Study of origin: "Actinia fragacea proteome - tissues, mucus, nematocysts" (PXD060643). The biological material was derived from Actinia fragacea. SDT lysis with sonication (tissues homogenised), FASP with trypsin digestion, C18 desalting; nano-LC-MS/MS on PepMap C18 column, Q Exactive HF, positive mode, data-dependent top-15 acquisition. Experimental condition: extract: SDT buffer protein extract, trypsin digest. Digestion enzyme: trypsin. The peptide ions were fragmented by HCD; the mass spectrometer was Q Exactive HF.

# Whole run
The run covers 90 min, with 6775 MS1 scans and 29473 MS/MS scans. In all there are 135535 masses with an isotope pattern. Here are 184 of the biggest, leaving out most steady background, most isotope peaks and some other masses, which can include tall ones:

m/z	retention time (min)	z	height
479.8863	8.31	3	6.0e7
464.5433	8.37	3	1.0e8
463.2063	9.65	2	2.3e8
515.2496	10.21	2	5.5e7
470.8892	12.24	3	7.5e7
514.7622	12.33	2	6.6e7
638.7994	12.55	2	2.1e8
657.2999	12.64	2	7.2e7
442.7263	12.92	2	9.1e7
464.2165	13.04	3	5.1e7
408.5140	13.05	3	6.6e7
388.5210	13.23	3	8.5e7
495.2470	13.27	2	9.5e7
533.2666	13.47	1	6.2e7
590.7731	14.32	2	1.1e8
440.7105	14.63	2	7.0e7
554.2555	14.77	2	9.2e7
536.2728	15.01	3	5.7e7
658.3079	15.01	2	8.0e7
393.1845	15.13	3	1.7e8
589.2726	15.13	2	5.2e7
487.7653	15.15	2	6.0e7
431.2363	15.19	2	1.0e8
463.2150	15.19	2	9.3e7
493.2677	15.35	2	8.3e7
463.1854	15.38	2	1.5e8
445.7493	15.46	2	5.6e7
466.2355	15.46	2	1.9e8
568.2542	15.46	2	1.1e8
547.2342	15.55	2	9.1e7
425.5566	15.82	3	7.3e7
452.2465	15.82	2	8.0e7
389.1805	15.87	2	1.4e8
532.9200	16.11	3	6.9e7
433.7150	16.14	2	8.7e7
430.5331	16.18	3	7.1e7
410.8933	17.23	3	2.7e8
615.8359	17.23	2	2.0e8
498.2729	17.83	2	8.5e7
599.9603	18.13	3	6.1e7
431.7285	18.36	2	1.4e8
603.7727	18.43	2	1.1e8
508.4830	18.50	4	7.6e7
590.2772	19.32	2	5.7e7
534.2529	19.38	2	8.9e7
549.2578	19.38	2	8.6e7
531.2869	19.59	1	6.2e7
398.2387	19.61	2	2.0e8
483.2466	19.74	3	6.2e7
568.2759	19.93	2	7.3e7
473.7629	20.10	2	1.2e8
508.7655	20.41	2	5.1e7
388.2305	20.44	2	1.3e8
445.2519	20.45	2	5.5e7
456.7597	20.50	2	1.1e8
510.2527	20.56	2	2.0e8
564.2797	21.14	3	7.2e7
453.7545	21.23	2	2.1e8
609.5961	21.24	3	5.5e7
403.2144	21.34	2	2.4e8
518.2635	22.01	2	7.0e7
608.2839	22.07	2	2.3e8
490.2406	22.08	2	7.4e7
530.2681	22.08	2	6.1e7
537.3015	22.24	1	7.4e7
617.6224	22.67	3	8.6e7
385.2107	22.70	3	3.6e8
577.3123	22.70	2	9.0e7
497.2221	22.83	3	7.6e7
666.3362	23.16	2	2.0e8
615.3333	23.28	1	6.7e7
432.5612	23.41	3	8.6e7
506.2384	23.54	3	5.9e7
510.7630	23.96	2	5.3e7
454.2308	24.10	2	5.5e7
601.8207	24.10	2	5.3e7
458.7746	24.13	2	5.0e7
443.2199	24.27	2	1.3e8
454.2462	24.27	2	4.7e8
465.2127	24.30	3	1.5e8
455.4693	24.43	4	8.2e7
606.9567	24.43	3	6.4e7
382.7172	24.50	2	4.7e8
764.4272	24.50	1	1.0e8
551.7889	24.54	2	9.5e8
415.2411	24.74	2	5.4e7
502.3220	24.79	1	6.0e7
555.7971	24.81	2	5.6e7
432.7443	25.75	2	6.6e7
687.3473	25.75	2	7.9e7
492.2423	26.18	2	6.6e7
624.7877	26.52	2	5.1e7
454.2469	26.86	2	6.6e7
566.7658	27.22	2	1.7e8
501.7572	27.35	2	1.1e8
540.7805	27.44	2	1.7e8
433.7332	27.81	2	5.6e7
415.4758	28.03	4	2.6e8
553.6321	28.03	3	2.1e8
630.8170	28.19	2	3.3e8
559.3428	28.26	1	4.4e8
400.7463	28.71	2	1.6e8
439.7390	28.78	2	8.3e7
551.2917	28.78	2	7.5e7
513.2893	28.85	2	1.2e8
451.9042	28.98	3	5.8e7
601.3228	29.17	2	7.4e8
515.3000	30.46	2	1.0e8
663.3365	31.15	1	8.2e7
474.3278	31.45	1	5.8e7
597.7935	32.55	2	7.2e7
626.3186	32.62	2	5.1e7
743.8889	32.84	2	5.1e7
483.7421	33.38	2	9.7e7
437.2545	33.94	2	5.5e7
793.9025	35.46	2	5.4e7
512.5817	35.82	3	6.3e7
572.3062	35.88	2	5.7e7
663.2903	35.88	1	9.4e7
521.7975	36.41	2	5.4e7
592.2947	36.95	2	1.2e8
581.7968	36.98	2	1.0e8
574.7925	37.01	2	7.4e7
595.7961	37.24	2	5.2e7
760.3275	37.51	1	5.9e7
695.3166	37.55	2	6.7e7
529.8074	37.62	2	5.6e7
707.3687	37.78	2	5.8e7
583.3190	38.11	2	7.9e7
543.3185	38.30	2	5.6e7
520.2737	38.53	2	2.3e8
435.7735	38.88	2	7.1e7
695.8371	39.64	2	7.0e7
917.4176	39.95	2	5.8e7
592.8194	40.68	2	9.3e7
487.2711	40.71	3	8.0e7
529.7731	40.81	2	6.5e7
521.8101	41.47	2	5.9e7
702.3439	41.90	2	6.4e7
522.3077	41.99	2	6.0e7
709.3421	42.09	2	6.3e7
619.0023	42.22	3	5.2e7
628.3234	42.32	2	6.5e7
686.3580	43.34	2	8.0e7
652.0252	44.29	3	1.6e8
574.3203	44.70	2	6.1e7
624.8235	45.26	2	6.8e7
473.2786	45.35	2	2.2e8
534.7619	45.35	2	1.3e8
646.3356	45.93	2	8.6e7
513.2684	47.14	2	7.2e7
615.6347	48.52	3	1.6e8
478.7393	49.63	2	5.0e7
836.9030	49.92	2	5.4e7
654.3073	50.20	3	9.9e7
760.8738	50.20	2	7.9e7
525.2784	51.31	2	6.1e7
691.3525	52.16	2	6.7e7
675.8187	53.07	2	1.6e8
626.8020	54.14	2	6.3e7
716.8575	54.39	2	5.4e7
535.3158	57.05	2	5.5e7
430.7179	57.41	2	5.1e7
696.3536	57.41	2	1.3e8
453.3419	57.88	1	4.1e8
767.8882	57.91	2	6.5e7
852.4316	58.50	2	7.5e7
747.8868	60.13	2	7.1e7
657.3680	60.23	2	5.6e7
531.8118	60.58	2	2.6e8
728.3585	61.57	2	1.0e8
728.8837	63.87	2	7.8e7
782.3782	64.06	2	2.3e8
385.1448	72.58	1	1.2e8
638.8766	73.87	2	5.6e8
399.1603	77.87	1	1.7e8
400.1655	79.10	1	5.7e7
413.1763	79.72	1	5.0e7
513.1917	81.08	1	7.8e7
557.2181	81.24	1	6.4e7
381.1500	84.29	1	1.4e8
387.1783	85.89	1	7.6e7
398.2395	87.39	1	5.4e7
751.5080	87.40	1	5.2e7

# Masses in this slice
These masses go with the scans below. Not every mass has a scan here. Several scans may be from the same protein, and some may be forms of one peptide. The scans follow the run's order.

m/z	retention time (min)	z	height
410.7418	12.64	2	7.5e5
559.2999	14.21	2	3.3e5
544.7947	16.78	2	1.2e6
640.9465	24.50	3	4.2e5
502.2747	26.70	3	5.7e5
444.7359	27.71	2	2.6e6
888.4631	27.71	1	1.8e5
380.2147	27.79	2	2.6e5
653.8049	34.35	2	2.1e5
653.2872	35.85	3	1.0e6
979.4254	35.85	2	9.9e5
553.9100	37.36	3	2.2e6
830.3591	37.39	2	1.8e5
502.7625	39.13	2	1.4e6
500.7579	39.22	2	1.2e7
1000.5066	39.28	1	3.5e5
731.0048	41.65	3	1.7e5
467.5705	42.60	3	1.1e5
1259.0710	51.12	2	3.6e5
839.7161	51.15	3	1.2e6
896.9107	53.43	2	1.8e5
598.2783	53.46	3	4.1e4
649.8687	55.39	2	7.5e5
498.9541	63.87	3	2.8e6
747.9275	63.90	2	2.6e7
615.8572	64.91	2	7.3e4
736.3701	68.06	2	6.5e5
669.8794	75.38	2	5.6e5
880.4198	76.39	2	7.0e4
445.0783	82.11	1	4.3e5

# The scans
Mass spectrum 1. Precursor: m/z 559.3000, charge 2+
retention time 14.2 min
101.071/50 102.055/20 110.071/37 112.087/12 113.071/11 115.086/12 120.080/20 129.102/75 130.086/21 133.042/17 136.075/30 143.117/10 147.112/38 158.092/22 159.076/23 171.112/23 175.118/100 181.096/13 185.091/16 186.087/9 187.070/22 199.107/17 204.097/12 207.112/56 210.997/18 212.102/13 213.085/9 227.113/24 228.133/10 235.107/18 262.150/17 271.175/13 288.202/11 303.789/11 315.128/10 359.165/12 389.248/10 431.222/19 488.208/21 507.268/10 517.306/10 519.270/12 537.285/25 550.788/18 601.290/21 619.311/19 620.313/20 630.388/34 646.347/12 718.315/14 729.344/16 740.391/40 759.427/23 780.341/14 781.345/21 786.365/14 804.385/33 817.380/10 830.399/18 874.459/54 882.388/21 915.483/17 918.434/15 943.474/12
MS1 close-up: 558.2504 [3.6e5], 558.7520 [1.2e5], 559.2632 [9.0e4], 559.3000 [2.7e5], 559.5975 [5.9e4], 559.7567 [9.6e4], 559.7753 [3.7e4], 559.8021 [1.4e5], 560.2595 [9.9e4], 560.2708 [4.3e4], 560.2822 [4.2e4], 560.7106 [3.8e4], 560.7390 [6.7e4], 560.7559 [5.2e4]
Assignments:
y1 +R 175.118
y2 +I 288.202
y3 +T 389.248
y4 +Q 517.306
y5 +I 630.388
y6 +E 759.427
y7 +D 874.459
b3 +SRD 359.165
b4 +E 488.208
b5 +I 601.290
b6 +Q 729.344
b7 +T 830.399
b8 +I 943.474
y1-NH3 158.092
y2-NH3 271.175
y8-NH3++ 507.268
b2-NH3 227.113
a8 915.483
p-NH3++ 550.788
imm Q 101.071
imm E 102.055
imm R-NH3 112.087
Best candidate: SRDEIQTIR, probability 99%
From: Pyruvate dehydrogenase E1 component subunit alpha (LOC116294308, A0A6P8HRK4, Actinia tenebrosa)

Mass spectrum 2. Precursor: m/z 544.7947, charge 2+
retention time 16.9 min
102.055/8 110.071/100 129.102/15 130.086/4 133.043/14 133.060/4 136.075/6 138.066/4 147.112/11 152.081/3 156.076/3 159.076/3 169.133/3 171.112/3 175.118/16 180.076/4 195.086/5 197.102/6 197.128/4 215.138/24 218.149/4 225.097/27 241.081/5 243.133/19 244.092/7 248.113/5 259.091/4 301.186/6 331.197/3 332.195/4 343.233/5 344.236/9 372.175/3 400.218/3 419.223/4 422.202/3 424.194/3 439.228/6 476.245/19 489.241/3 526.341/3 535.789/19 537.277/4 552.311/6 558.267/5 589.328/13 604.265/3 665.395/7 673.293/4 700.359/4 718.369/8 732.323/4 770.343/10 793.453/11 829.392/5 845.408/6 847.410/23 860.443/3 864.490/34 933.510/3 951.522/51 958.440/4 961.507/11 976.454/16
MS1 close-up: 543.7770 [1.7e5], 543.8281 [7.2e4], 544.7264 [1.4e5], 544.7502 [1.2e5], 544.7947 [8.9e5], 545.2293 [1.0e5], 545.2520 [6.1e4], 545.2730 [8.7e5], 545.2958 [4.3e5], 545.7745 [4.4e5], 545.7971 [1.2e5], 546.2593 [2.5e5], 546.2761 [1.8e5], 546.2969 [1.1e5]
Assignments:
y1 +R 175.118
y3 +YT 439.228
y4 +I 552.311
y5 +L 665.395
y6 +Q 793.453
y7 +A 864.490
y8 +S 951.522
b2 +HS 225.097
b4 +AQ 424.194
b5 +L 537.277
y3-NH3 422.202
y8-H2O 933.510
a2 197.102
p-H2O++ 535.789
internal-SA 159.076
internal-SAQL 400.218
imm H 110.071
imm Y 136.075
Best candidate: HSAQLIYTR, probability 99%
From: 40S ribosomal protein S25 (LOC116303144, A0A6P8INN0, Actinia tenebrosa)
Probable second peptide in the scan: IEEELGSNAK [z=2] - y1 147.112, y2 218.149, b2 243.133, b3 372.175, y4 419.223, y5 476.245, y6 589.328, y7 718.369, y8 847.410, y9 976.454

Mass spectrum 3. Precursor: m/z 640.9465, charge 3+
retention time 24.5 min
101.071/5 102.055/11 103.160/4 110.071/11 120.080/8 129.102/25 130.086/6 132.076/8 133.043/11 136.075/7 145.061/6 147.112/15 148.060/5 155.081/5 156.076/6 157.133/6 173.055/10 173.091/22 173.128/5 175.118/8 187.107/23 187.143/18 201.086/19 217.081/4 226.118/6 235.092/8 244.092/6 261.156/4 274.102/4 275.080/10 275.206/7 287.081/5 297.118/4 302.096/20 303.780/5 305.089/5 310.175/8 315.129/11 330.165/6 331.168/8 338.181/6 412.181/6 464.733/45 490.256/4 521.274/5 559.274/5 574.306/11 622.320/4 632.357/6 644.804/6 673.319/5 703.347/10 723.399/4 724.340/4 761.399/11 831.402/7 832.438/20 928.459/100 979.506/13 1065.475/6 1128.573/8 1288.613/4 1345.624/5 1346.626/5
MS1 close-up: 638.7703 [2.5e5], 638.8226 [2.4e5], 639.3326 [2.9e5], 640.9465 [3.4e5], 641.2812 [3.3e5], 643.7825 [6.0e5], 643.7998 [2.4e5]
Assignments:
y1 +R 175.118
y2 +Y 338.181
y4 +HV 574.306
y5 +E 703.347
y6 +Q 831.402
y7 +P 928.459
y7++ 464.733
y8++ +I 521.274
y9 +S 1128.573
y10 +C(+57.02) 1288.613
y10++ 644.804
y11 +G 1345.624
y11++ 673.319
b2 +AE 201.086
b3 +N 315.129
b3-H2O 297.118
a2 173.091
internal-PQ 226.118
internal-EN 244.092
internal-NC(+57.02) 275.080
internal-GC(+57.02)S-H2O 287.081
internal-GC(+57.02)S 305.089
imm Q 101.071
imm E 102.055
imm H 110.071
imm C(cam) 133.043
imm Y 136.075
y11 13C 1346.626
Best candidate: AENC(+57.02)TGC(+57.02)SIPQEHVYR, probability 99%
From: Medium-chain acyl-CoA ligase ACSF2, mitochondrial-like isoform X1 (LOC116289396, A0A6P8HHW4, Actinia tenebrosa)

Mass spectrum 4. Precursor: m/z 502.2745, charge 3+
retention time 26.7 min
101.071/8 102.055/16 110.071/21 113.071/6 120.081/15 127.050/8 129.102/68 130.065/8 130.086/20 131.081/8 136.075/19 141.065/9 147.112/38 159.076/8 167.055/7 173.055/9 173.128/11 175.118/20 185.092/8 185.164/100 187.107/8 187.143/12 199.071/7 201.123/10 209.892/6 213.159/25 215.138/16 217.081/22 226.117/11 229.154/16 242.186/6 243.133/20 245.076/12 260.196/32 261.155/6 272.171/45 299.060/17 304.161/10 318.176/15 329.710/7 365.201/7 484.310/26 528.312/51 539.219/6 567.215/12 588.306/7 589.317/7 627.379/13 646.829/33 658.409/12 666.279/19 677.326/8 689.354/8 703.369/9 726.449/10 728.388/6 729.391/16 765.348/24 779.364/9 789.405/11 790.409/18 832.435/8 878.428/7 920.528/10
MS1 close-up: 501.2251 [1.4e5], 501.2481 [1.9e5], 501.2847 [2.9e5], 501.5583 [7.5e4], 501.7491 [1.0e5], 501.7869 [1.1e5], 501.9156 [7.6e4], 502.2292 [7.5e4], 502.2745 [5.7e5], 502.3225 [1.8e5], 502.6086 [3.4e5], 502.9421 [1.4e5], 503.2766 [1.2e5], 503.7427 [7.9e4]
Assignments:
y1 +K 147.112
y2 +N 261.155
y2++ 131.081
y3 +G 318.176
y5 +PL 528.312
y6 +V 627.379
y7 +V 726.449
y9 +GH 920.528
y11++ +EQ 589.317
y12++ +D 646.829
y13++ +I 703.369
b2 +VI 213.159
b7 779.364
b8 +V 878.428
y1-H2O 129.102
y1-NH3 130.086
a2 185.164
imm Q 101.071
imm E 102.055
imm H 110.071
Best candidate: VIDEQGHVVPLGNK, probability 99%
From: Medium-chain acyl-CoA ligase ACSF2, mitochondrial-like isoform X1 (LOC116289396, A0A6P8HHW4, Actinia tenebrosa)

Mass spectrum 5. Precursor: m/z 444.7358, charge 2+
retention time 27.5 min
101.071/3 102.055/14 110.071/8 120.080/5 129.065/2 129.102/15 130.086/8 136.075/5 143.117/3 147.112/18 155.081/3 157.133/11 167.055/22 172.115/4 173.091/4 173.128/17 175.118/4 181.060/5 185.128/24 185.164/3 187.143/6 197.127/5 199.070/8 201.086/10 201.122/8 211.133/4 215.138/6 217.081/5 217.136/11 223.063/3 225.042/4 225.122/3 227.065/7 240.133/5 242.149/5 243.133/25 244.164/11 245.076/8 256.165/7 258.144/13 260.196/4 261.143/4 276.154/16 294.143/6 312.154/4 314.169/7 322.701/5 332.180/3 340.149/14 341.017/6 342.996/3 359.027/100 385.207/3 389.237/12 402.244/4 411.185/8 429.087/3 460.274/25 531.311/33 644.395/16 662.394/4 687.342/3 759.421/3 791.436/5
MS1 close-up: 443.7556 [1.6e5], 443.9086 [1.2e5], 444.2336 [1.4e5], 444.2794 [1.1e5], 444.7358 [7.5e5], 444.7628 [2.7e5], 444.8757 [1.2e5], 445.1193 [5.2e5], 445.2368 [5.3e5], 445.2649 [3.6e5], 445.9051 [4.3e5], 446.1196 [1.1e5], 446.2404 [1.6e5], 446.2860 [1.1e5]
Assignments:
y1 +K 147.112
y2 +E 276.154
y3 +L 389.237
y4 +A 460.274
y5 +A 531.311
y6 +L 644.395
y6++ 322.701
y7 +D 759.421
b2 +ED 245.076
y1-H2O 129.102
y1-NH3 130.086
y2-H2O 258.144
b2-H2O 227.065
b3-H2O 340.149
b4-H2O 411.185
a1 102.055
a2 217.081
internal-LAA 256.165
internal-ALE 314.169
internal-AALE 385.207
Best candidate: EDLAALEK, probability 99%
From: Tubulin alpha chain (LOC116296994, A0A6P8HZX0, Actinia tenebrosa)

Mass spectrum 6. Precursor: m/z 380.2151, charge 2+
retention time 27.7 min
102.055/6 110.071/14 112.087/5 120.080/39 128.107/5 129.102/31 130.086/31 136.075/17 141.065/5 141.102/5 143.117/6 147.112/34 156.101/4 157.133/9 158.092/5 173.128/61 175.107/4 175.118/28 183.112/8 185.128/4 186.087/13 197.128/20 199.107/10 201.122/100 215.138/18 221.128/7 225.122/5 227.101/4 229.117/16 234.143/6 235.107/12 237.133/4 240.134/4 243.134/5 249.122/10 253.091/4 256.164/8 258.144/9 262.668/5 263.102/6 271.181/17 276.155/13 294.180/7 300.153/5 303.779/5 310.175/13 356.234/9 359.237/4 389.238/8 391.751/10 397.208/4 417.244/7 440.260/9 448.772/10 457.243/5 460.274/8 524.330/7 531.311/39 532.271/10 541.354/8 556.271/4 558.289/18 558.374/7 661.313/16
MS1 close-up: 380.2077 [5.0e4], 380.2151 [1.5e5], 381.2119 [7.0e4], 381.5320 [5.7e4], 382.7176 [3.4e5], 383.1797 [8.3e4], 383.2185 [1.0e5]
Compared with scan 5, the neutral mass is about 129.04 Da lighter. Recurring here: scan 5's y1, y2, y3, y4 and y5.
Assignments:
y1 +K 147.112
y2 +E 276.155
y3 +L 389.238
y4 +A 460.274
y5 +A 531.311
b2 +DL 229.117
b3 +A 300.153
y1-H2O 129.102
y1-NH3 130.086
y2-H2O 258.144
a2 201.122
internal-LAA 256.164
imm E 102.055
Best candidate: DLAALEK, probability 98%
From: Tubulin alpha chain (LOC116296994, A0A6P8HZX0, Actinia tenebrosa)

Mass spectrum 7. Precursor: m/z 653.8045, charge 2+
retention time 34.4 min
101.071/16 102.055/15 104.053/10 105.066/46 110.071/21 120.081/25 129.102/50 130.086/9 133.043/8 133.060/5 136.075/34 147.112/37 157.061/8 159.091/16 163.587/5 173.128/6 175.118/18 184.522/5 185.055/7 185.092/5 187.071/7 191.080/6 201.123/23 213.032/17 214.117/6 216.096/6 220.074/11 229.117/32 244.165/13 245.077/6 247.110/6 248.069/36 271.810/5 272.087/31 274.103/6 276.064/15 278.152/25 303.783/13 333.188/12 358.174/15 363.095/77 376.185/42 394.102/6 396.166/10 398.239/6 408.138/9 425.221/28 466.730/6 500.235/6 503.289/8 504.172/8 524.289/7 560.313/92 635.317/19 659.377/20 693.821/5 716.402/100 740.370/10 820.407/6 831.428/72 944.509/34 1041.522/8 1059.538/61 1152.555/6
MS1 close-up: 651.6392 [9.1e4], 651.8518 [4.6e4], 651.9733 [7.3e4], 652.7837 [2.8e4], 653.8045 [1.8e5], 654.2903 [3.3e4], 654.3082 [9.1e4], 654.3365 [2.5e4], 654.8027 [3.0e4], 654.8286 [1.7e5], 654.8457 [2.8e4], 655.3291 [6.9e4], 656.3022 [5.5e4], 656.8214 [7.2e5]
Assignments:
y1 +R 175.118
y3 +SA 333.188
y5 +GI 503.289
y6 +G 560.313
y7 +V 659.377
y8 +G 716.402
y9 +D 831.428
y10 +L 944.509
y11 +D 1059.538
b2 +SC(+57.02) 248.069
b3 +D 363.095
y11-H2O 1041.522
a2 220.074
internal-IS-CO 173.128
internal-IS 201.123
internal-GVG 214.117
internal-DL 229.117
internal-C(+57.02)D 276.064
internal-C(+57.02)DLD 504.172
imm C(cam) 133.043
Best candidate: SC(+57.02)DLDGVGGISAR, probability 99%
From: SPARC-like (LOC116297971, A0A6P8IBH4, Actinia tenebrosa)

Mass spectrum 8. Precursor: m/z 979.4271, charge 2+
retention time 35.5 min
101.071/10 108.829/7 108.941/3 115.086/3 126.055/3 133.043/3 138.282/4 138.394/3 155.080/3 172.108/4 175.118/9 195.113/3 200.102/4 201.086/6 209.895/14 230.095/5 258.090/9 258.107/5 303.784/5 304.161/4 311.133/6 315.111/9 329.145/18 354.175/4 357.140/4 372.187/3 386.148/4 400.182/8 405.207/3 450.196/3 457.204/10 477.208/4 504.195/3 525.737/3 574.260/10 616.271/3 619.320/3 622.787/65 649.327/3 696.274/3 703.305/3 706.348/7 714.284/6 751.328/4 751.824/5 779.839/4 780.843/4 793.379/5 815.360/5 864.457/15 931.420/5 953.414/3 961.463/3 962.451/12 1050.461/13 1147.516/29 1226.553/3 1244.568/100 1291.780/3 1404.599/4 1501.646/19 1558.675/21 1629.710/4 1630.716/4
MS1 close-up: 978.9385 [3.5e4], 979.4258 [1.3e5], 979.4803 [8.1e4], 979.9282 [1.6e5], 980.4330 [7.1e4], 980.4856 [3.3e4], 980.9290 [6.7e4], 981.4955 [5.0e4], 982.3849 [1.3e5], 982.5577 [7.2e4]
Assignments:
y1 +R 175.118
y2 +E 304.161
y3 +T 405.207
y5 +PF 649.327
y6 +G 706.348
y7 +S 793.379
y8 +C(+57.02) 953.414
y9 +P 1050.461
y9++ 525.737
y10 +P 1147.516
y10++ 574.260
y11 +P 1244.568
y11++ 622.787
y12 +C(+57.02) 1404.599
y13 +P 1501.646
y13++ 751.328
y14 +G 1558.675
y14++ 779.839
y15 +A 1629.710
y15++ 815.360
b2 +AE 201.086
b3 +Q 329.145
b4 +A 400.182
b5 +G 457.204
b7 +PC(+57.02) 714.284
y11-H2O 1226.553
b3-H2O 311.133
b7-H2O 696.274
a4 372.187
internal-GP 155.080
internal-QA-CO 172.108
internal-PP 195.113
internal-QA 200.102
internal-PC(+57.02)-CO 230.095
internal-PC(+57.02) 258.090
internal-EQ 258.107
internal-GPC(+57.02) 315.111
internal-QAGP 354.175
internal-AGPC(+57.02) 386.148
imm Q 101.071
imm C(cam) 133.043
y13++ 13C 751.824
y15 13C 1630.716
Best candidate: AEQAGPC(+57.02)PPPC(+57.02)SGPFTER, probability 99%
From: WAS/WASL-interacting protein family member 3-like isoform X1 (LOC116293477, A0A6P8HNZ8, Actinia tenebrosa)

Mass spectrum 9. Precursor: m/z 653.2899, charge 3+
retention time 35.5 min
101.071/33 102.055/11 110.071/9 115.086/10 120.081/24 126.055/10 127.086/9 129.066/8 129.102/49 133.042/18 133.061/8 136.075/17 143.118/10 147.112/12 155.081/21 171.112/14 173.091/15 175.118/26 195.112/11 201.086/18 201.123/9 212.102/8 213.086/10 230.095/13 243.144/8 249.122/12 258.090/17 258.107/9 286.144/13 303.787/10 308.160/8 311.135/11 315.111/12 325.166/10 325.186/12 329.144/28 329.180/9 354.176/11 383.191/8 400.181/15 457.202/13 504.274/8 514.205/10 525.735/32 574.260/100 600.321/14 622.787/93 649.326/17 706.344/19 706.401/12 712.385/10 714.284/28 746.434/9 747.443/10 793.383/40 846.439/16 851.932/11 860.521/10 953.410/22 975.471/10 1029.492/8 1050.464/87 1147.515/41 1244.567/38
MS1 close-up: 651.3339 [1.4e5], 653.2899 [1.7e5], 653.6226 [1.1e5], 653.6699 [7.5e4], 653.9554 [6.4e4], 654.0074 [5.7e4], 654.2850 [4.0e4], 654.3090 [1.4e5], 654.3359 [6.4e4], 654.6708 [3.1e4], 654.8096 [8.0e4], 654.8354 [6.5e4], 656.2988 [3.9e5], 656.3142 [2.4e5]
The same neutral mass as scan 8, in a different charge state and at about the same time. Recurring here: that scan's y7, y8, y9, y9++, y10, y10++, y11 and y11++.
Assignments:
y1 +R 175.118
y5 649.326
y5++ 325.166
y6 +G 706.344
y7 +S 793.383
y8 +C(+57.02) 953.410
y9 +P 1050.464
y9++ 525.735
y10 +P 1147.515
y10++ 574.260
y11 +P 1244.567
y11++ 622.787
b2 +AE 201.086
b3 +Q 329.144
b4 +A 400.181
b5 +G 457.202
b7 +PC(+57.02) 714.284
b3-H2O 311.135
a2 173.091
internal-GP-CO 127.086
internal-AG 129.066
internal-GP 155.081
internal-PP 195.112
internal-PC(+57.02)-CO 230.095
internal-FT 249.122
internal-PC(+57.02) 258.090
internal-EQ 258.107
internal-GPC(+57.02) 315.111
internal-QAGP 354.176
imm Q 101.071
imm E 102.055
imm F 120.081
imm C(cam) 133.042
Best candidate: AEQAGPC(+57.02)PPPC(+57.02)SGPFTER, probability 99%
From: WAS/WASL-interacting protein family member 3-like isoform X1 (LOC116293477, A0A6P8HNZ8, Actinia tenebrosa)

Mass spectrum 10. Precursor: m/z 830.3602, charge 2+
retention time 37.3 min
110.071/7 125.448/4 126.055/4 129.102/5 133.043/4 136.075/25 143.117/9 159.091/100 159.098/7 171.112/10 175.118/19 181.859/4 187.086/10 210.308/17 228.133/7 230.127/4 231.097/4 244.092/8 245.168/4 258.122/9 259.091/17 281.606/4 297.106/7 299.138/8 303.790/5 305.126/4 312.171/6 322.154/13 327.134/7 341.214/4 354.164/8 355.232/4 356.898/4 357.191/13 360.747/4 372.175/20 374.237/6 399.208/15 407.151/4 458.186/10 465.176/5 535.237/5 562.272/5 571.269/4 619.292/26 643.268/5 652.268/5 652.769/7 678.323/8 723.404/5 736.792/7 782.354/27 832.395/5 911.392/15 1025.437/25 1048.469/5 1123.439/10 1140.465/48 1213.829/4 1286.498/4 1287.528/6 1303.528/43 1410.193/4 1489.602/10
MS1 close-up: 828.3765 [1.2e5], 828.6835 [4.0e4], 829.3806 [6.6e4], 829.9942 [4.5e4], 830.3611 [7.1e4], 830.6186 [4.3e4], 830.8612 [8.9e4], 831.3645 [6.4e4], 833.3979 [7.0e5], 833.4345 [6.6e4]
Assignments:
y1 +R 175.118
y3 +SH 399.208
y4 +Y 562.272
y5 +G 619.292
y6 +Y 782.354
y7 +E 911.392
y8 +N 1025.437
y9 +D 1140.465
y10 +Y 1303.528
y10++ 652.268
y11 +W 1489.602
b2 +VA 171.112
b3 +W 357.191
y9-NH3 1123.439
y10-NH3 1286.498
y10-H2O++ 643.268
y11-NH3++ 736.792
a2 143.117
internal-AW-CO 230.127
internal-NE 244.092
internal-AW 258.122
internal-NEY 407.151
internal-WYD 465.176
imm H 110.071
imm Y 136.075
imm W 159.091
y10++ 13C 652.769
Best candidate: VAWYDNEYGYSHR, probability 99%
From: Glyceraldehyde-3-phosphate dehydrogenase (LOC116300146, A0A6P8I9T7, Actinia tenebrosa)

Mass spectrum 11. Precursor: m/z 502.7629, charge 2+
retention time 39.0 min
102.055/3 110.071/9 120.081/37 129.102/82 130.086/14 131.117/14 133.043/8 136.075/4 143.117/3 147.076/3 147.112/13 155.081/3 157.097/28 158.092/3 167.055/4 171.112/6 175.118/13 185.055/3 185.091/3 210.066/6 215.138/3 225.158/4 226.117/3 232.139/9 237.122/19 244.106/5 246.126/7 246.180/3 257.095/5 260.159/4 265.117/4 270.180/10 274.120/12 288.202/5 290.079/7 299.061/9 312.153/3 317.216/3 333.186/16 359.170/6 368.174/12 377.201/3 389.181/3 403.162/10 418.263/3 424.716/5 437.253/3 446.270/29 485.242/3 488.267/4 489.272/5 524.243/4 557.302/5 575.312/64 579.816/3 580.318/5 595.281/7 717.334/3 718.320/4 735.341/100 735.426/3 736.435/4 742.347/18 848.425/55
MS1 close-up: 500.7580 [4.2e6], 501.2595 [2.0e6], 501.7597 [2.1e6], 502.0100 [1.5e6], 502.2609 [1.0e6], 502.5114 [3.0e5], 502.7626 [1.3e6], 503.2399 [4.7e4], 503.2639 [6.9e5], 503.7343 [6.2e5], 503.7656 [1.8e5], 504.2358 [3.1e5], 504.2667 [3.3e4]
Assignments:
y1 +R 175.118
y2 +G 232.139
y3 +T 333.186
y4 +L 446.270
y5 +E 575.312
y6 +C(+57.02) 735.341
y6++ 368.174
y7 +L 848.425
y7++ 424.716
b2 +GV 157.097
b3 +L 270.180
y1-NH3 158.092
y5-H2O 557.302
y6-H2O 717.334
y6-NH3 718.320
y6-H2O++ 359.170
a2 129.102
internal-LT 215.138
internal-LC(+57.02)-CO 246.126
internal-LC(+57.02) 274.120
internal-C(+57.02)E 290.079
internal-LC(+57.02)E 403.162
imm E 102.055
imm C(cam) 133.043
Best candidate: GVLC(+57.02)ELTGR, probability 99%
From: Pyruvate dehydrogenase E1 component subunit alpha (LOC116294308, A0A6P8HRK4, Actinia tenebrosa)

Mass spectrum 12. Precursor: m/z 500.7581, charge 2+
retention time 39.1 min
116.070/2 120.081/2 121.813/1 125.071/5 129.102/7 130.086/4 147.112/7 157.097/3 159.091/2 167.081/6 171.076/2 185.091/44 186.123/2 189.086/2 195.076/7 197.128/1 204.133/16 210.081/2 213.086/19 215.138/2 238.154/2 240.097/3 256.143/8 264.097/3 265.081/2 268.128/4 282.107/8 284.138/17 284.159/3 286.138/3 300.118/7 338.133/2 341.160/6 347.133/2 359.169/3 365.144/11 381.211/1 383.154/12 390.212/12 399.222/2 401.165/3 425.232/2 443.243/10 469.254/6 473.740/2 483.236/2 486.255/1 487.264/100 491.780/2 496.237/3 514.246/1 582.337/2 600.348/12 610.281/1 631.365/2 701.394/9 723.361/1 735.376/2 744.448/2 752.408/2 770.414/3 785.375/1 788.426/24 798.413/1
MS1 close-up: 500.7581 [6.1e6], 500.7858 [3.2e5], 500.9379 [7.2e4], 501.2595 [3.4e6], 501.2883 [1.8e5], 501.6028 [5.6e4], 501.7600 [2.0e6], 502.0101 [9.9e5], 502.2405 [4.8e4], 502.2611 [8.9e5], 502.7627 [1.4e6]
Assignments:
y1 +K 147.112
y2 +G 204.133
y3 +W 390.212
y4 +P 487.264
y5 +I 600.348
y6 +T 701.394
y7 +S 788.426
y8++ +P 443.243
b2 +DP 213.086
b3 +S 300.118
b4 +T 401.165
b5 +I 514.246
y1-H2O 129.102
y1-NH3 130.086
y2-H2O 186.123
y4-H2O 469.254
y7-H2O 770.414
b2-H2O 195.076
b3-H2O 282.107
b4-H2O 383.154
b5-H2O 496.237
a2 185.091
a5 486.255
internal-ST-H2O 171.076
internal-ST 189.086
internal-TI-H2O 197.128
internal-TI 215.138
internal-PW-CO 256.143
internal-PST-H2O 268.128
internal-PW 284.138
internal-PST 286.138
internal-PWG 341.160
internal-PSTI 399.222
imm W 159.091
Best candidate: DPSTIPWGK, probability 99%
From: Glyceraldehyde-3-phosphate dehydrogenase (LOC116300146, A0A6P8I9T7, Actinia tenebrosa)

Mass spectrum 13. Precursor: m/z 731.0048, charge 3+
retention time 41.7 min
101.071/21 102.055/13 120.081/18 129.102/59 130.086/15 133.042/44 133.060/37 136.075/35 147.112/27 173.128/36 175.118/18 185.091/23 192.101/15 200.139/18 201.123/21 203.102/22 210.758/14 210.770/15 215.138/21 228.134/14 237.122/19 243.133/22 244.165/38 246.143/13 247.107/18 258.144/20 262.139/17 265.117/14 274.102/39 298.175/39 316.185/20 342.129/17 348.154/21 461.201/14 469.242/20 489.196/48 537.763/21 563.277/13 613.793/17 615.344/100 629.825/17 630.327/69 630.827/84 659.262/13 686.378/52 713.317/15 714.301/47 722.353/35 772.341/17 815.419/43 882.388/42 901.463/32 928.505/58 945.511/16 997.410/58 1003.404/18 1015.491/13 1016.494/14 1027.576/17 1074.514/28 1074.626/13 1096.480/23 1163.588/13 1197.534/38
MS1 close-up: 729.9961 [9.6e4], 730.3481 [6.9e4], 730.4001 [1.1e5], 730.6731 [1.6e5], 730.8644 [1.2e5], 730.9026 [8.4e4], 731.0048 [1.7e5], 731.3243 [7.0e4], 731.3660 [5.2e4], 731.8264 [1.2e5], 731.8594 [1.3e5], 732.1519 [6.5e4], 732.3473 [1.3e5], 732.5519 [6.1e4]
Assignments:
y1 +K 147.112
y6 615.344
y7 +A 686.378
y8 +E 815.419
y9 +I 928.505
y10 +V 1027.576
y12++ +AC(+57.02) 629.825
b6 659.262
b7 +I 772.341
b9 +C(+57.02)A 1003.404
y1-H2O 129.102
y1-NH3 130.086
internal-PGSNL 469.242
imm E 102.055
imm C(cam) 133.042
y12++ 13C 630.327
y12++ 13C2 630.827
Best candidate: NDGKEDIC(+57.02)AC(+57.02)VIEAPGSNLK selected as M+1, probability 90%
From: Medium-chain acyl-CoA ligase ACSF2, mitochondrial-like isoform X1 (LOC116289396, A0A6P8HHW4, Actinia tenebrosa)

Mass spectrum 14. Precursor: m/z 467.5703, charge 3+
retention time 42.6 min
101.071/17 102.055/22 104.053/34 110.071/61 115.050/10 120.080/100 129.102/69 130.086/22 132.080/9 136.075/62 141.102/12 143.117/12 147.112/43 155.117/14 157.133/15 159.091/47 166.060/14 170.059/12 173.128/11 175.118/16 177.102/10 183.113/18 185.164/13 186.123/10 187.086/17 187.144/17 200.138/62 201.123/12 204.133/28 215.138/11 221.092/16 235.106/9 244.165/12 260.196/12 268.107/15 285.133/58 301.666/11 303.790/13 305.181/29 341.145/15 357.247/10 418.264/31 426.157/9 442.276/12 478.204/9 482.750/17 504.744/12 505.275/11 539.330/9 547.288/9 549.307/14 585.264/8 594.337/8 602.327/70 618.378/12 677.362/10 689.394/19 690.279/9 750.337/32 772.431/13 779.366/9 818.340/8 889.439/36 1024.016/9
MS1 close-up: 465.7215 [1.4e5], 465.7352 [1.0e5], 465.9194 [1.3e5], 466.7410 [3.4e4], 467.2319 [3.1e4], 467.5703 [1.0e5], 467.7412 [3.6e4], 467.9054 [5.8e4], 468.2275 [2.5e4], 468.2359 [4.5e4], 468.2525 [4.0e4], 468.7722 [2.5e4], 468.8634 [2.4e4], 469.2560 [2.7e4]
Assignments:
y1 +K 147.112
y2 +G 204.133
y3 +T 305.181
y4 +L 418.264
y5 +M 549.307
y6 +Q 677.362
y8 +PD 889.439
y1-H2O 129.102
y1-NH3 130.086
y2-H2O 186.123
y4-NH3++ 201.123
y9-H2O++ 504.744
a2 200.138
internal-PDQ 341.145
internal-HPDQ 478.204
internal-PDQML 585.264
imm Q 101.071
imm M 104.053
imm H 110.071
imm F 120.080
Best candidate: NLFHPDQMLTGK, probability 99%
From: a variant or close relative of Tubulin alpha chain (LOC116296994, A0A6P8HZX0, Actinia tenebrosa)

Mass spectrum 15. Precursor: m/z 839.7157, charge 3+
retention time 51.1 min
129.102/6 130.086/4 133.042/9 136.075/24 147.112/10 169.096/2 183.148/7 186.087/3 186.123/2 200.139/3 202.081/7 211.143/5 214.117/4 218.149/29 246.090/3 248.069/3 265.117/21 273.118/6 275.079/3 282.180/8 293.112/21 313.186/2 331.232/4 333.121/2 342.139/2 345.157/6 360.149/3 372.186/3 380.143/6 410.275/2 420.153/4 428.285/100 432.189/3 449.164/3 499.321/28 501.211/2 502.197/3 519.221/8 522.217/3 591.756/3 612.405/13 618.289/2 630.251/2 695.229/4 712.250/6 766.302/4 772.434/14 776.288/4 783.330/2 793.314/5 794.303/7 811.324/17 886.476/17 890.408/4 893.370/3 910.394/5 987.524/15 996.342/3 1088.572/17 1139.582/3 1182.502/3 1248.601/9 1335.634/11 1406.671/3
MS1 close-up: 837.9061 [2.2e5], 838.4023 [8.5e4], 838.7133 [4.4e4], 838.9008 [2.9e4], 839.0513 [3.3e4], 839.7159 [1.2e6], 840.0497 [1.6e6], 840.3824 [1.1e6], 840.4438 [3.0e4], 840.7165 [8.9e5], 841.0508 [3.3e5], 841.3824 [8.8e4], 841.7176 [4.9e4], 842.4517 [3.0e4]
Assignments:
y1 +K 147.112
y2 +A 218.149
y3 +I 331.232
y4 +P 428.285
y5 +A 499.321
y6 +L 612.405
y7 +C(+57.02) 772.434
y8 +N 886.476
y9 +T 987.524
y10 +T 1088.572
y11 +C(+57.02) 1248.601
y12 +S 1335.634
y13 +A 1406.671
b2 +YE 293.112
b3 +S 380.143
b6 +SMN 712.250
b7 +V 811.324
b8 +V 910.394
b11 +SNA 1182.502
y1-H2O 129.102
y1-NH3 130.086
y2-H2O 200.139
y4-H2O 410.275
b4-H2O 449.164
b6-NH3 695.229
b7-H2O 793.314
b7-NH3 794.303
b8-NH3 893.370
a2 265.117
a7 783.330
internal-AP 169.096
internal-PI-CO 183.148
internal-NA 186.087
internal-NV-CO 186.123
internal-SN 202.081
internal-PI 211.143
internal-NV 214.117
internal-MN 246.090
internal-SC(+57.02) 248.069
internal-SNA 273.118
internal-NC(+57.02) 275.079
internal-LAP 282.180
internal-NVV 313.186
internal-SMN 333.121
internal-MNV 345.157
internal-SNAS 360.149
internal-VSNA 372.186
internal-SSMN 420.153
internal-SMNV 432.189
imm C(cam) 133.042
imm Y 136.075
Best candidate: YESSMNVVSNASC(+57.02)TTNC(+57.02)LAPIAK, probability 99%
From: Glyceraldehyde-3-phosphate dehydrogenase (LOC116300146, A0A6P8I9T7, Actinia tenebrosa)

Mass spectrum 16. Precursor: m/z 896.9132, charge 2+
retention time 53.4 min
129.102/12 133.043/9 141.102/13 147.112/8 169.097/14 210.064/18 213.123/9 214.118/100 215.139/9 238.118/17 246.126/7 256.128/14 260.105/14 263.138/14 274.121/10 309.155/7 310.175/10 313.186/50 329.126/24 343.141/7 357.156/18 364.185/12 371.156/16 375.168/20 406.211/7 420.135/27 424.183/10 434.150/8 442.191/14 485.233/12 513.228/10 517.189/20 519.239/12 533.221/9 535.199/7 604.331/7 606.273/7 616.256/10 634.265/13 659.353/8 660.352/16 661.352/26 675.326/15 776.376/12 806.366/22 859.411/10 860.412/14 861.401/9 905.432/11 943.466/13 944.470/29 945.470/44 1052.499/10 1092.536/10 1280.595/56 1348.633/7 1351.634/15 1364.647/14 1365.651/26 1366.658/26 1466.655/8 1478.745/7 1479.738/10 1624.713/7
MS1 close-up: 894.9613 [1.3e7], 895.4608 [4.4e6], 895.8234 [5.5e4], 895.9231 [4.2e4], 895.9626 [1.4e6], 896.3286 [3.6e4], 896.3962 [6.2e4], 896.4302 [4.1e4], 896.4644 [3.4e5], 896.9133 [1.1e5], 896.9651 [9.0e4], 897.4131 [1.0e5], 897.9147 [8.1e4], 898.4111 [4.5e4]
Assignments:
y1 +K 147.112
y4 +NEE 519.239
y6 +GV 675.326
y7 +M 806.366
y8 +V 905.432
y9 +F 1052.499
y11 +PM 1280.595
y12 +A 1351.634
y13 +D 1466.655
y15 +SA 1624.713
y16++ +P 861.401
b2 +AP 169.097
b3 +S 256.128
b5 +AD 442.191
b6 +A 513.228
y1-H2O 129.102
b3-H2O 238.118
b4-H2O 309.155
b5-H2O 424.183
a2 141.102
a6 485.233
internal-PSAD 371.156
internal-PMFVM 606.273
Best candidate: APSADAPMFVMGVNEEK, probability 99%
From: Glyceraldehyde-3-phosphate dehydrogenase (LOC116300146, A0A6P8I9T7, Actinia tenebrosa)

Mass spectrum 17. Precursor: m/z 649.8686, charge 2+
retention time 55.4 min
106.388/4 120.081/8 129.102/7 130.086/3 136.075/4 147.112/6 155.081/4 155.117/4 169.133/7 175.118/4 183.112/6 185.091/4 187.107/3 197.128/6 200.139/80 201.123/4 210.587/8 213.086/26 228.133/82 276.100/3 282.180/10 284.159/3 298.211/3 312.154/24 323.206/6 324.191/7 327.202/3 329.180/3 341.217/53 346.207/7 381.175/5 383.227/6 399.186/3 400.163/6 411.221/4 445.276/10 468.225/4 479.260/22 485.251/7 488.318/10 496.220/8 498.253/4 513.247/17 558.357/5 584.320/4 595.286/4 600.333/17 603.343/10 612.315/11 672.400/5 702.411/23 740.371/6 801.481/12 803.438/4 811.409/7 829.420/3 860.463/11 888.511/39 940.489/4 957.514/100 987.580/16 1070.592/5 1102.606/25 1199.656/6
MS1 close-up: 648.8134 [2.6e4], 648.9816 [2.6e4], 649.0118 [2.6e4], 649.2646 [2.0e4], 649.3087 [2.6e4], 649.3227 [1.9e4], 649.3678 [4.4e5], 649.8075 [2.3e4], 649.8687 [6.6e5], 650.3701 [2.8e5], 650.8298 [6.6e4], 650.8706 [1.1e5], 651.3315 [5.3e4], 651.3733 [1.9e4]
Assignments:
y1 +R 175.118
y4 +LTV 488.318
y5 +D 603.343
y6 +V 702.411
y7 +V 801.481
y8 +S 888.511
y9 +V 987.580
y10 +D 1102.606
y11 +P 1199.656
y11++ 600.333
b2 +VP 197.128
b3 +D 312.154
b4 +V 411.221
b5 +S 498.253
b8 +VVD 811.409
a2 169.133
a3 284.159
a4 383.227
internal-PDVS 399.186
Best candidate: VPDVSVVDLTVR, probability 99%
From: Glyceraldehyde-3-phosphate dehydrogenase (LOC116300146, A0A6P8I9T7, Actinia tenebrosa)

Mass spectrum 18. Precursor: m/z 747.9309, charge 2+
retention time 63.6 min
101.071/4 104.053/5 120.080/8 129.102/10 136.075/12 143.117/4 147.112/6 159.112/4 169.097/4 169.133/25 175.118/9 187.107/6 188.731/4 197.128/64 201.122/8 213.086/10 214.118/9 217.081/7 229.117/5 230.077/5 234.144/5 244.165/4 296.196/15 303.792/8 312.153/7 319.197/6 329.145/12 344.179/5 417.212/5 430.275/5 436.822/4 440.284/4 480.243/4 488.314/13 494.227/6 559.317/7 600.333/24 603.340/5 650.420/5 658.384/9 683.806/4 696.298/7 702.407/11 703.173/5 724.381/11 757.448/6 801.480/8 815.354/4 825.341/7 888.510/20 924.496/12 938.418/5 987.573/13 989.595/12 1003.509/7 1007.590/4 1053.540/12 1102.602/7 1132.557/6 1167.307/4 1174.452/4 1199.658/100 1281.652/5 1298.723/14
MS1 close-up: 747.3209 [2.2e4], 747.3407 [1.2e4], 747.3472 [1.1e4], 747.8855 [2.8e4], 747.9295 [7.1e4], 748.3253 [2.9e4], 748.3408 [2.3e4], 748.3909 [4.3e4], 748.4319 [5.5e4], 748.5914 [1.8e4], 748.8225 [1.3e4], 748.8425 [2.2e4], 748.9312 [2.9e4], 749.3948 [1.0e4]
Relative to scan 17, the neutral mass is about 196.12 Da heavier. Shared peaks include that scan's y5, y6, y7, y8, y9, y10, y11 and y11++.
Assignments:
y1 +R 175.118
y4 +LTV 488.314
y5 +D 603.340
y6 +V 702.407
y7 +V 801.480
y8 +S 888.510
y9 +V 987.573
y10 +D 1102.602
y11 +P 1199.658
y11++ 600.333
y12 +V 1298.723
b2 +VP 197.128
b3 +V 296.196
a2 169.133
internal-VS-CO 159.112
internal-VS-H2O 169.097
internal-VS 187.107
internal-TV 201.122
internal-PD 213.086
internal-DL 229.117
internal-VPD 312.153
Best candidate: VPVPDVSVVDLTVR, probability 99%
From: Glyceraldehyde-3-phosphate dehydrogenase (LOC116300146, A0A6P8I9T7, Actinia tenebrosa)

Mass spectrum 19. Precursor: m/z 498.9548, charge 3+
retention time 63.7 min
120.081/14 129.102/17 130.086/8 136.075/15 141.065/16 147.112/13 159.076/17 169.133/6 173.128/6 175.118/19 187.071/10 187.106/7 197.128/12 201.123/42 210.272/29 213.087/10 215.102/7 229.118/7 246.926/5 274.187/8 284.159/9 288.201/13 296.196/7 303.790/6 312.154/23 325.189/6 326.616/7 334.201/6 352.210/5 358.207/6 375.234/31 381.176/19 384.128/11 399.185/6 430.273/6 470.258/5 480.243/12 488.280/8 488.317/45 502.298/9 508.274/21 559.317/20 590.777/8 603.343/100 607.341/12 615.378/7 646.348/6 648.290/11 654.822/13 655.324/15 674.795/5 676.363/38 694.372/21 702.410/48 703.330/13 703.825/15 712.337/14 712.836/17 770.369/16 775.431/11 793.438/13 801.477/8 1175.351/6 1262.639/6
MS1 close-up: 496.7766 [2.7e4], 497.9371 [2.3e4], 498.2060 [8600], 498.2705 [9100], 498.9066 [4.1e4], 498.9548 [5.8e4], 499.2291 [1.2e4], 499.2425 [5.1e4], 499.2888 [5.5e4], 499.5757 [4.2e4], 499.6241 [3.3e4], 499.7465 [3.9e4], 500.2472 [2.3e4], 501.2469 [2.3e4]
The same neutral mass as scan 18, in a different charge state and at about the same time. The peaks in common include that scan's b2, b3, y1, y4, y5, y6 and y7.
Assignments:
y1 +R 175.118
y2 +V 274.187
y3 +T 375.234
y4 +L 488.317
y5 +D 603.343
y6 +V 702.410
y7 +V 801.477
b2 +VP 197.128
b3 +V 296.196
b5 +PD 508.274
b6 +V 607.341
b7 +S 694.372
b8 +V 793.438
y3-NH3 358.207
b7-H2O 676.363
b8-H2O 775.431
a2 169.133
internal-TV-CO 173.128
internal-VS 187.106
internal-TV 201.123
internal-PD 213.087
internal-DV 215.102
internal-DL 229.118
internal-VPD 312.154
internal-PDVS 399.185
Best candidate: VPVPDVSVVDLTVR, probability 98%
From: Glyceraldehyde-3-phosphate dehydrogenase (LOC116300146, A0A6P8I9T7, Actinia tenebrosa)

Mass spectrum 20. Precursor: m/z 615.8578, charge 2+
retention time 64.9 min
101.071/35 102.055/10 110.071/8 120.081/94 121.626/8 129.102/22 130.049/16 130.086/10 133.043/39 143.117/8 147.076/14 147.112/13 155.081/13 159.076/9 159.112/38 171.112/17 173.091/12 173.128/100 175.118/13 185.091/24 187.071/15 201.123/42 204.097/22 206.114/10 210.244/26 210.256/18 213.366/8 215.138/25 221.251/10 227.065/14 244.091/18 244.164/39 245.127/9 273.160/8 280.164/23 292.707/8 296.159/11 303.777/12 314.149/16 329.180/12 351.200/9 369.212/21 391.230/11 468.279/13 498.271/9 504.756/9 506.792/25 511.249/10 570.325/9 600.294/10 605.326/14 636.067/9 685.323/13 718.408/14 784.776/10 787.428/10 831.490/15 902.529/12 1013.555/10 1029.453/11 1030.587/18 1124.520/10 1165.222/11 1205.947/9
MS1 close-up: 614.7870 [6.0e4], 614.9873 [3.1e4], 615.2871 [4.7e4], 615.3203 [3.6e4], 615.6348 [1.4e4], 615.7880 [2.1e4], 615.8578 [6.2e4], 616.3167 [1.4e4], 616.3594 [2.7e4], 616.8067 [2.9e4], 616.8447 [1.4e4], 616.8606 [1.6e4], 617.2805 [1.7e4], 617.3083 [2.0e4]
Assignments:
y1 +K 147.112
y2 +P 244.164
y3 +F 391.230
y5 +DV 605.326
y6 +L 718.408
y7 +L 831.490
y8 +A 902.529
y9 +Q 1030.587
b2 +TV 201.123
b3 +Q 329.180
y1-H2O 129.102
y1-NH3 130.086
y9-NH3 1013.555
y9-H2O++ 506.792
a2 173.128
imm Q 101.071
imm F 120.081
Best candidate: TVQALLDVFPK, probability 99%
From: Medium-chain acyl-CoA ligase ACSF2, mitochondrial-like isoform X1 (LOC116289396, A0A6P8HHW4, Actinia tenebrosa)

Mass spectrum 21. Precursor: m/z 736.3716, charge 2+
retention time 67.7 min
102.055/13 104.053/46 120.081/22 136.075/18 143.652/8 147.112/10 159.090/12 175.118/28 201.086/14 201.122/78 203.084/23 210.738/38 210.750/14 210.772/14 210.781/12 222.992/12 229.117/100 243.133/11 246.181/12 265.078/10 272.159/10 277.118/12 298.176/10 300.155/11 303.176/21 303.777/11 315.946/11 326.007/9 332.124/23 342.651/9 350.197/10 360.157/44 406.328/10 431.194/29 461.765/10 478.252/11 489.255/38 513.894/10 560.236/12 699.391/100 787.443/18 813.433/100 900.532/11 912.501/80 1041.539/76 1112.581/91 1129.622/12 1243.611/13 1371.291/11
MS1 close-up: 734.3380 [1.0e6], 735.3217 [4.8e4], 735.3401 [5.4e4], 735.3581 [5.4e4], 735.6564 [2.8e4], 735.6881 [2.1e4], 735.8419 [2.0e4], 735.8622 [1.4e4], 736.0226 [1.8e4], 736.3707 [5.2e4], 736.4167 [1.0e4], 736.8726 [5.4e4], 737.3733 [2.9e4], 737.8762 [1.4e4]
Assignments:
y1 +R 175.118
y2 +Q 303.176
y3 +W 489.255
y5 +PI 699.391
y6 +N 813.433
y7 +V 912.501
y8 +E 1041.539
y9 +A 1112.581
y10 +M 1243.611
b2 +DL 229.117
b3 +M 360.157
b4 +A 431.194
b5 +E 560.236
a2 201.122
internal-AE 201.086
internal-MA 203.084
internal-AEV 300.155
internal-MAE 332.124
imm E 102.055
imm M 104.053
imm W 159.090
Best candidate: DLMAEVNPIWQR, probability 99%
From: Alpha-N-acetylglucosaminidase (LOC116304740, A0A6P8IWN3, Actinia tenebrosa)

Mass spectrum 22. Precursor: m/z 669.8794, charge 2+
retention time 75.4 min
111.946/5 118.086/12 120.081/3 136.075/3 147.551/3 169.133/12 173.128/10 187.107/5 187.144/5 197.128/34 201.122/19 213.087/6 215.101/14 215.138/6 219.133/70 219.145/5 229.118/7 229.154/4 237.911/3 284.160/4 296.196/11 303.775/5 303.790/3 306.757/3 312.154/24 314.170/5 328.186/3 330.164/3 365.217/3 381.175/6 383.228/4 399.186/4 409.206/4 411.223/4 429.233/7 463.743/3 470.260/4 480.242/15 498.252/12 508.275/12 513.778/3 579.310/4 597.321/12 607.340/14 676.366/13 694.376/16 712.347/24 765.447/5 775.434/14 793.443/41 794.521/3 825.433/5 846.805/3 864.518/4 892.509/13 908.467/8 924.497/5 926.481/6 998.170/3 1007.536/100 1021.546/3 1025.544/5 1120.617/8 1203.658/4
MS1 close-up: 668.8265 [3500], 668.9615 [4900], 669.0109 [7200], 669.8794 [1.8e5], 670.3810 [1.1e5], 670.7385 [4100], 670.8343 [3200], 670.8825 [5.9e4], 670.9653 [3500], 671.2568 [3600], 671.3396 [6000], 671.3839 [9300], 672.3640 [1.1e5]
Compared with scan 19, this peptide measures about 156.10 Da lighter. Recurring here: that scan's b2, b3, b5, b6, b7 and b8. Shifted by that mass: that scan's y2 to 118.086 (y1 here), y3 to 219.133 (y2 here).
Assignments:
y1 +V 118.086
y2 +T 219.133
b2 +VP 197.128
b3 +V 296.196
b5 +PD 508.275
b6 +V 607.340
b7 +S 694.376
b8 +V 793.443
b9 +V 892.509
b10 +D 1007.536
b11 +L 1120.617
y2-H2O 201.122
y4-H2O 429.233
y10-H2O 1025.544
b7-H2O 676.366
b8-H2O 775.434
b12-H2O 1203.658
a2 169.133
a8 765.447
a9 864.518
internal-VS 187.107
internal-LT-CO 187.144
internal-PD 213.087
internal-DV 215.101
internal-LT 215.138
internal-DL 229.118
internal-VPD 312.154
internal-VVD 314.170
internal-VDL 328.186
internal-DLT 330.164
internal-PDVS 399.186
internal-PVPD 409.206
internal-VPDV 411.223
internal-PDVSV 498.252
internal-PDVSVV 597.321
Best candidate: VPVPDVSVVDLTV, probability 98%
From: Glyceraldehyde-3-phosphate dehydrogenase (LOC116300146, A0A6P8I9T7, Actinia tenebrosa)

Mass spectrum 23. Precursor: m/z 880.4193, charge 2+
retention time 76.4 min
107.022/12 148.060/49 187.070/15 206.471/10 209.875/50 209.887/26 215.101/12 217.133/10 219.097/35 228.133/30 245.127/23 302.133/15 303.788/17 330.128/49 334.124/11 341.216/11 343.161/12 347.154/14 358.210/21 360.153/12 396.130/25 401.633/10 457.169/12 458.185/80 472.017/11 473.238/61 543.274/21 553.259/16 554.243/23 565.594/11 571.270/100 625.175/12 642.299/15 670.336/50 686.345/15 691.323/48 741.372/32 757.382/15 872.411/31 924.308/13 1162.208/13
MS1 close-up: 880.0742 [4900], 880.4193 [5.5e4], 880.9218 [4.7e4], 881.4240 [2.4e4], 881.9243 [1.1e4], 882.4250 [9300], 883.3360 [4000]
Assignments:
y1 +E 148.060
y2 +A 219.097
y3 +D 334.124
y6 +PFL 691.323
b3 +DDV 330.128
b4 +Q 458.185
b5 +L 571.270
b6 +V 670.336
b7 +A 741.372
b5-H2O 553.259
b5-NH3 554.243
a3 302.133
a5 543.274
internal-DA 187.070
internal-DV 215.101
internal-PF-CO 217.133
internal-VQ 228.133
internal-PF 245.127
internal-VQL 341.216
internal-DVQ 343.161
internal-PFL 358.210
internal-DPF 360.153
internal-DPFL 473.238
Best candidate: DDVQLVAVNDPFLDAE, probability 99%
From: Glyceraldehyde-3-phosphate dehydrogenase (LOC116300146, A0A6P8I9T7, Actinia tenebrosa)

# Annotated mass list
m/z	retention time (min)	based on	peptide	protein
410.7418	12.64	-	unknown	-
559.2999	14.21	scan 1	SRDEIQTIR	Pyruvate dehydrogenase E1 component subunit alpha (A0A6P8HRK4)
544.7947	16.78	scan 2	HSAQLIYTR	40S ribosomal protein S25 (A0A6P8INN0)
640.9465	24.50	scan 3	AENC(+57.02)TGC(+57.02)SIPQEHVYR	Medium-chain acyl-CoA ligase ACSF2, mitochondrial-like isoform X1 (A0A6P8HHW4)
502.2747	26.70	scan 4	VIDEQGHVVPLGNK	Medium-chain acyl-CoA ligase ACSF2, mitochondrial-like isoform X1 (A0A6P8HHW4)
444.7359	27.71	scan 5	EDLAALEK	Tubulin alpha chain (A0A6P8HZX0)
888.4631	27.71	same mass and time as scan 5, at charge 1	EDLAALEK	Tubulin alpha chain (A0A6P8HZX0)
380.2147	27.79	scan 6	DLAALEK	Tubulin alpha chain (A0A6P8HZX0)
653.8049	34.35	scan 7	SC(+57.02)DLDGVGGISAR	SPARC-like (A0A6P8IBH4)
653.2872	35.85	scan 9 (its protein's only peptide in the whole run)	AEQAGPC(+57.02)PPPC(+57.02)SGPFTER	WAS/WASL-interacting protein family member 3-like isoform X1 (A0A6P8HNZ8) (rests on one peptide)
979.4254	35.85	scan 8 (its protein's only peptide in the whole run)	AEQAGPC(+57.02)PPPC(+57.02)SGPFTER	WAS/WASL-interacting protein family member 3-like isoform X1 (A0A6P8HNZ8) (rests on one peptide)
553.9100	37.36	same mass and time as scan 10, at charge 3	VAWYDNEYGYSHR	Glyceraldehyde-3-phosphate dehydrogenase (A0A6P8I9T7)
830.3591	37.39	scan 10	VAWYDNEYGYSHR	Glyceraldehyde-3-phosphate dehydrogenase (A0A6P8I9T7)
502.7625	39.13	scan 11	GVLC(+57.02)ELTGR	Pyruvate dehydrogenase E1 component subunit alpha (A0A6P8HRK4)
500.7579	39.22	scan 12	DPSTIPWGK	Glyceraldehyde-3-phosphate dehydrogenase (A0A6P8I9T7)
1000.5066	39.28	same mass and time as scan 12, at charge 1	DPSTIPWGK	Glyceraldehyde-3-phosphate dehydrogenase (A0A6P8I9T7)
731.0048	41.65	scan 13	NDGKEDIC(+57.02)AC(+57.02)VIEAPGSNLK selected as M+1	Medium-chain acyl-CoA ligase ACSF2, mitochondrial-like isoform X1 (A0A6P8HHW4)
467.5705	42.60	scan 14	NLFHPDQMLTGK	a variant or close relative of Tubulin alpha chain (A0A6P8HZX0)
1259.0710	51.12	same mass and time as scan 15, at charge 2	YESSMNVVSNASC(+57.02)TTNC(+57.02)LAPIAK	Glyceraldehyde-3-phosphate dehydrogenase (A0A6P8I9T7)
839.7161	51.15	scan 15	YESSMNVVSNASC(+57.02)TTNC(+57.02)LAPIAK	Glyceraldehyde-3-phosphate dehydrogenase (A0A6P8I9T7)
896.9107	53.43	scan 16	APSADAPMFVMGVNEEK	Glyceraldehyde-3-phosphate dehydrogenase (A0A6P8I9T7)
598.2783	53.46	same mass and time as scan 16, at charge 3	APSADAPMFVMGVNEEK	Glyceraldehyde-3-phosphate dehydrogenase (A0A6P8I9T7)
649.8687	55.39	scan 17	VPDVSVVDLTVR	Glyceraldehyde-3-phosphate dehydrogenase (A0A6P8I9T7)
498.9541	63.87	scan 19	VPVPDVSVVDLTVR	Glyceraldehyde-3-phosphate dehydrogenase (A0A6P8I9T7)
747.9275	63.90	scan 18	VPVPDVSVVDLTVR	Glyceraldehyde-3-phosphate dehydrogenase (A0A6P8I9T7)
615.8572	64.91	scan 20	TVQALLDVFPK	Medium-chain acyl-CoA ligase ACSF2, mitochondrial-like isoform X1 (A0A6P8HHW4)
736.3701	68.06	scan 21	DLMAEVNPIWQR	Alpha-N-acetylglucosaminidase (A0A6P8IWN3)
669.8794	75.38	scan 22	VPVPDVSVVDLTV	Glyceraldehyde-3-phosphate dehydrogenase (A0A6P8I9T7)
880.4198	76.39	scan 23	DDVQLVAVNDPFLDAE	Glyceraldehyde-3-phosphate dehydrogenase (A0A6P8I9T7)
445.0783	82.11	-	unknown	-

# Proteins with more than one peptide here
- Scans 1 and 11: 2 peptides of Pyruvate dehydrogenase E1 component subunit alpha (LOC116294308, A0A6P8HRK4, Actinia tenebrosa). These scans cover residues 136-144 and 306-314 of its 394 residues.
- Scans 3, 4, 13 and 20: 4 peptides of Medium-chain acyl-CoA ligase ACSF2, mitochondrial-like isoform X1 (LOC116289396, A0A6P8HHW4, Actinia tenebrosa). These scans cover residues 297-312, 341-351, 395-408 and 496-515 of its 572 residues.
- Scans 5, 6 and 14: 3 peptides of Tubulin alpha chain (LOC116296994, A0A6P8HZX0, Actinia tenebrosa) or of its close relatives.
- Scans 10, 12, 15, 16, 17, 18, 19, 22 and 23: 8 peptides of Glyceraldehyde-3-phosphate dehydrogenase (LOC116300146, A0A6P8I9T7, Actinia tenebrosa). These scans cover residues 25-40, 80-88, 122-161, 234-247 and 311-323 of its 335 residues.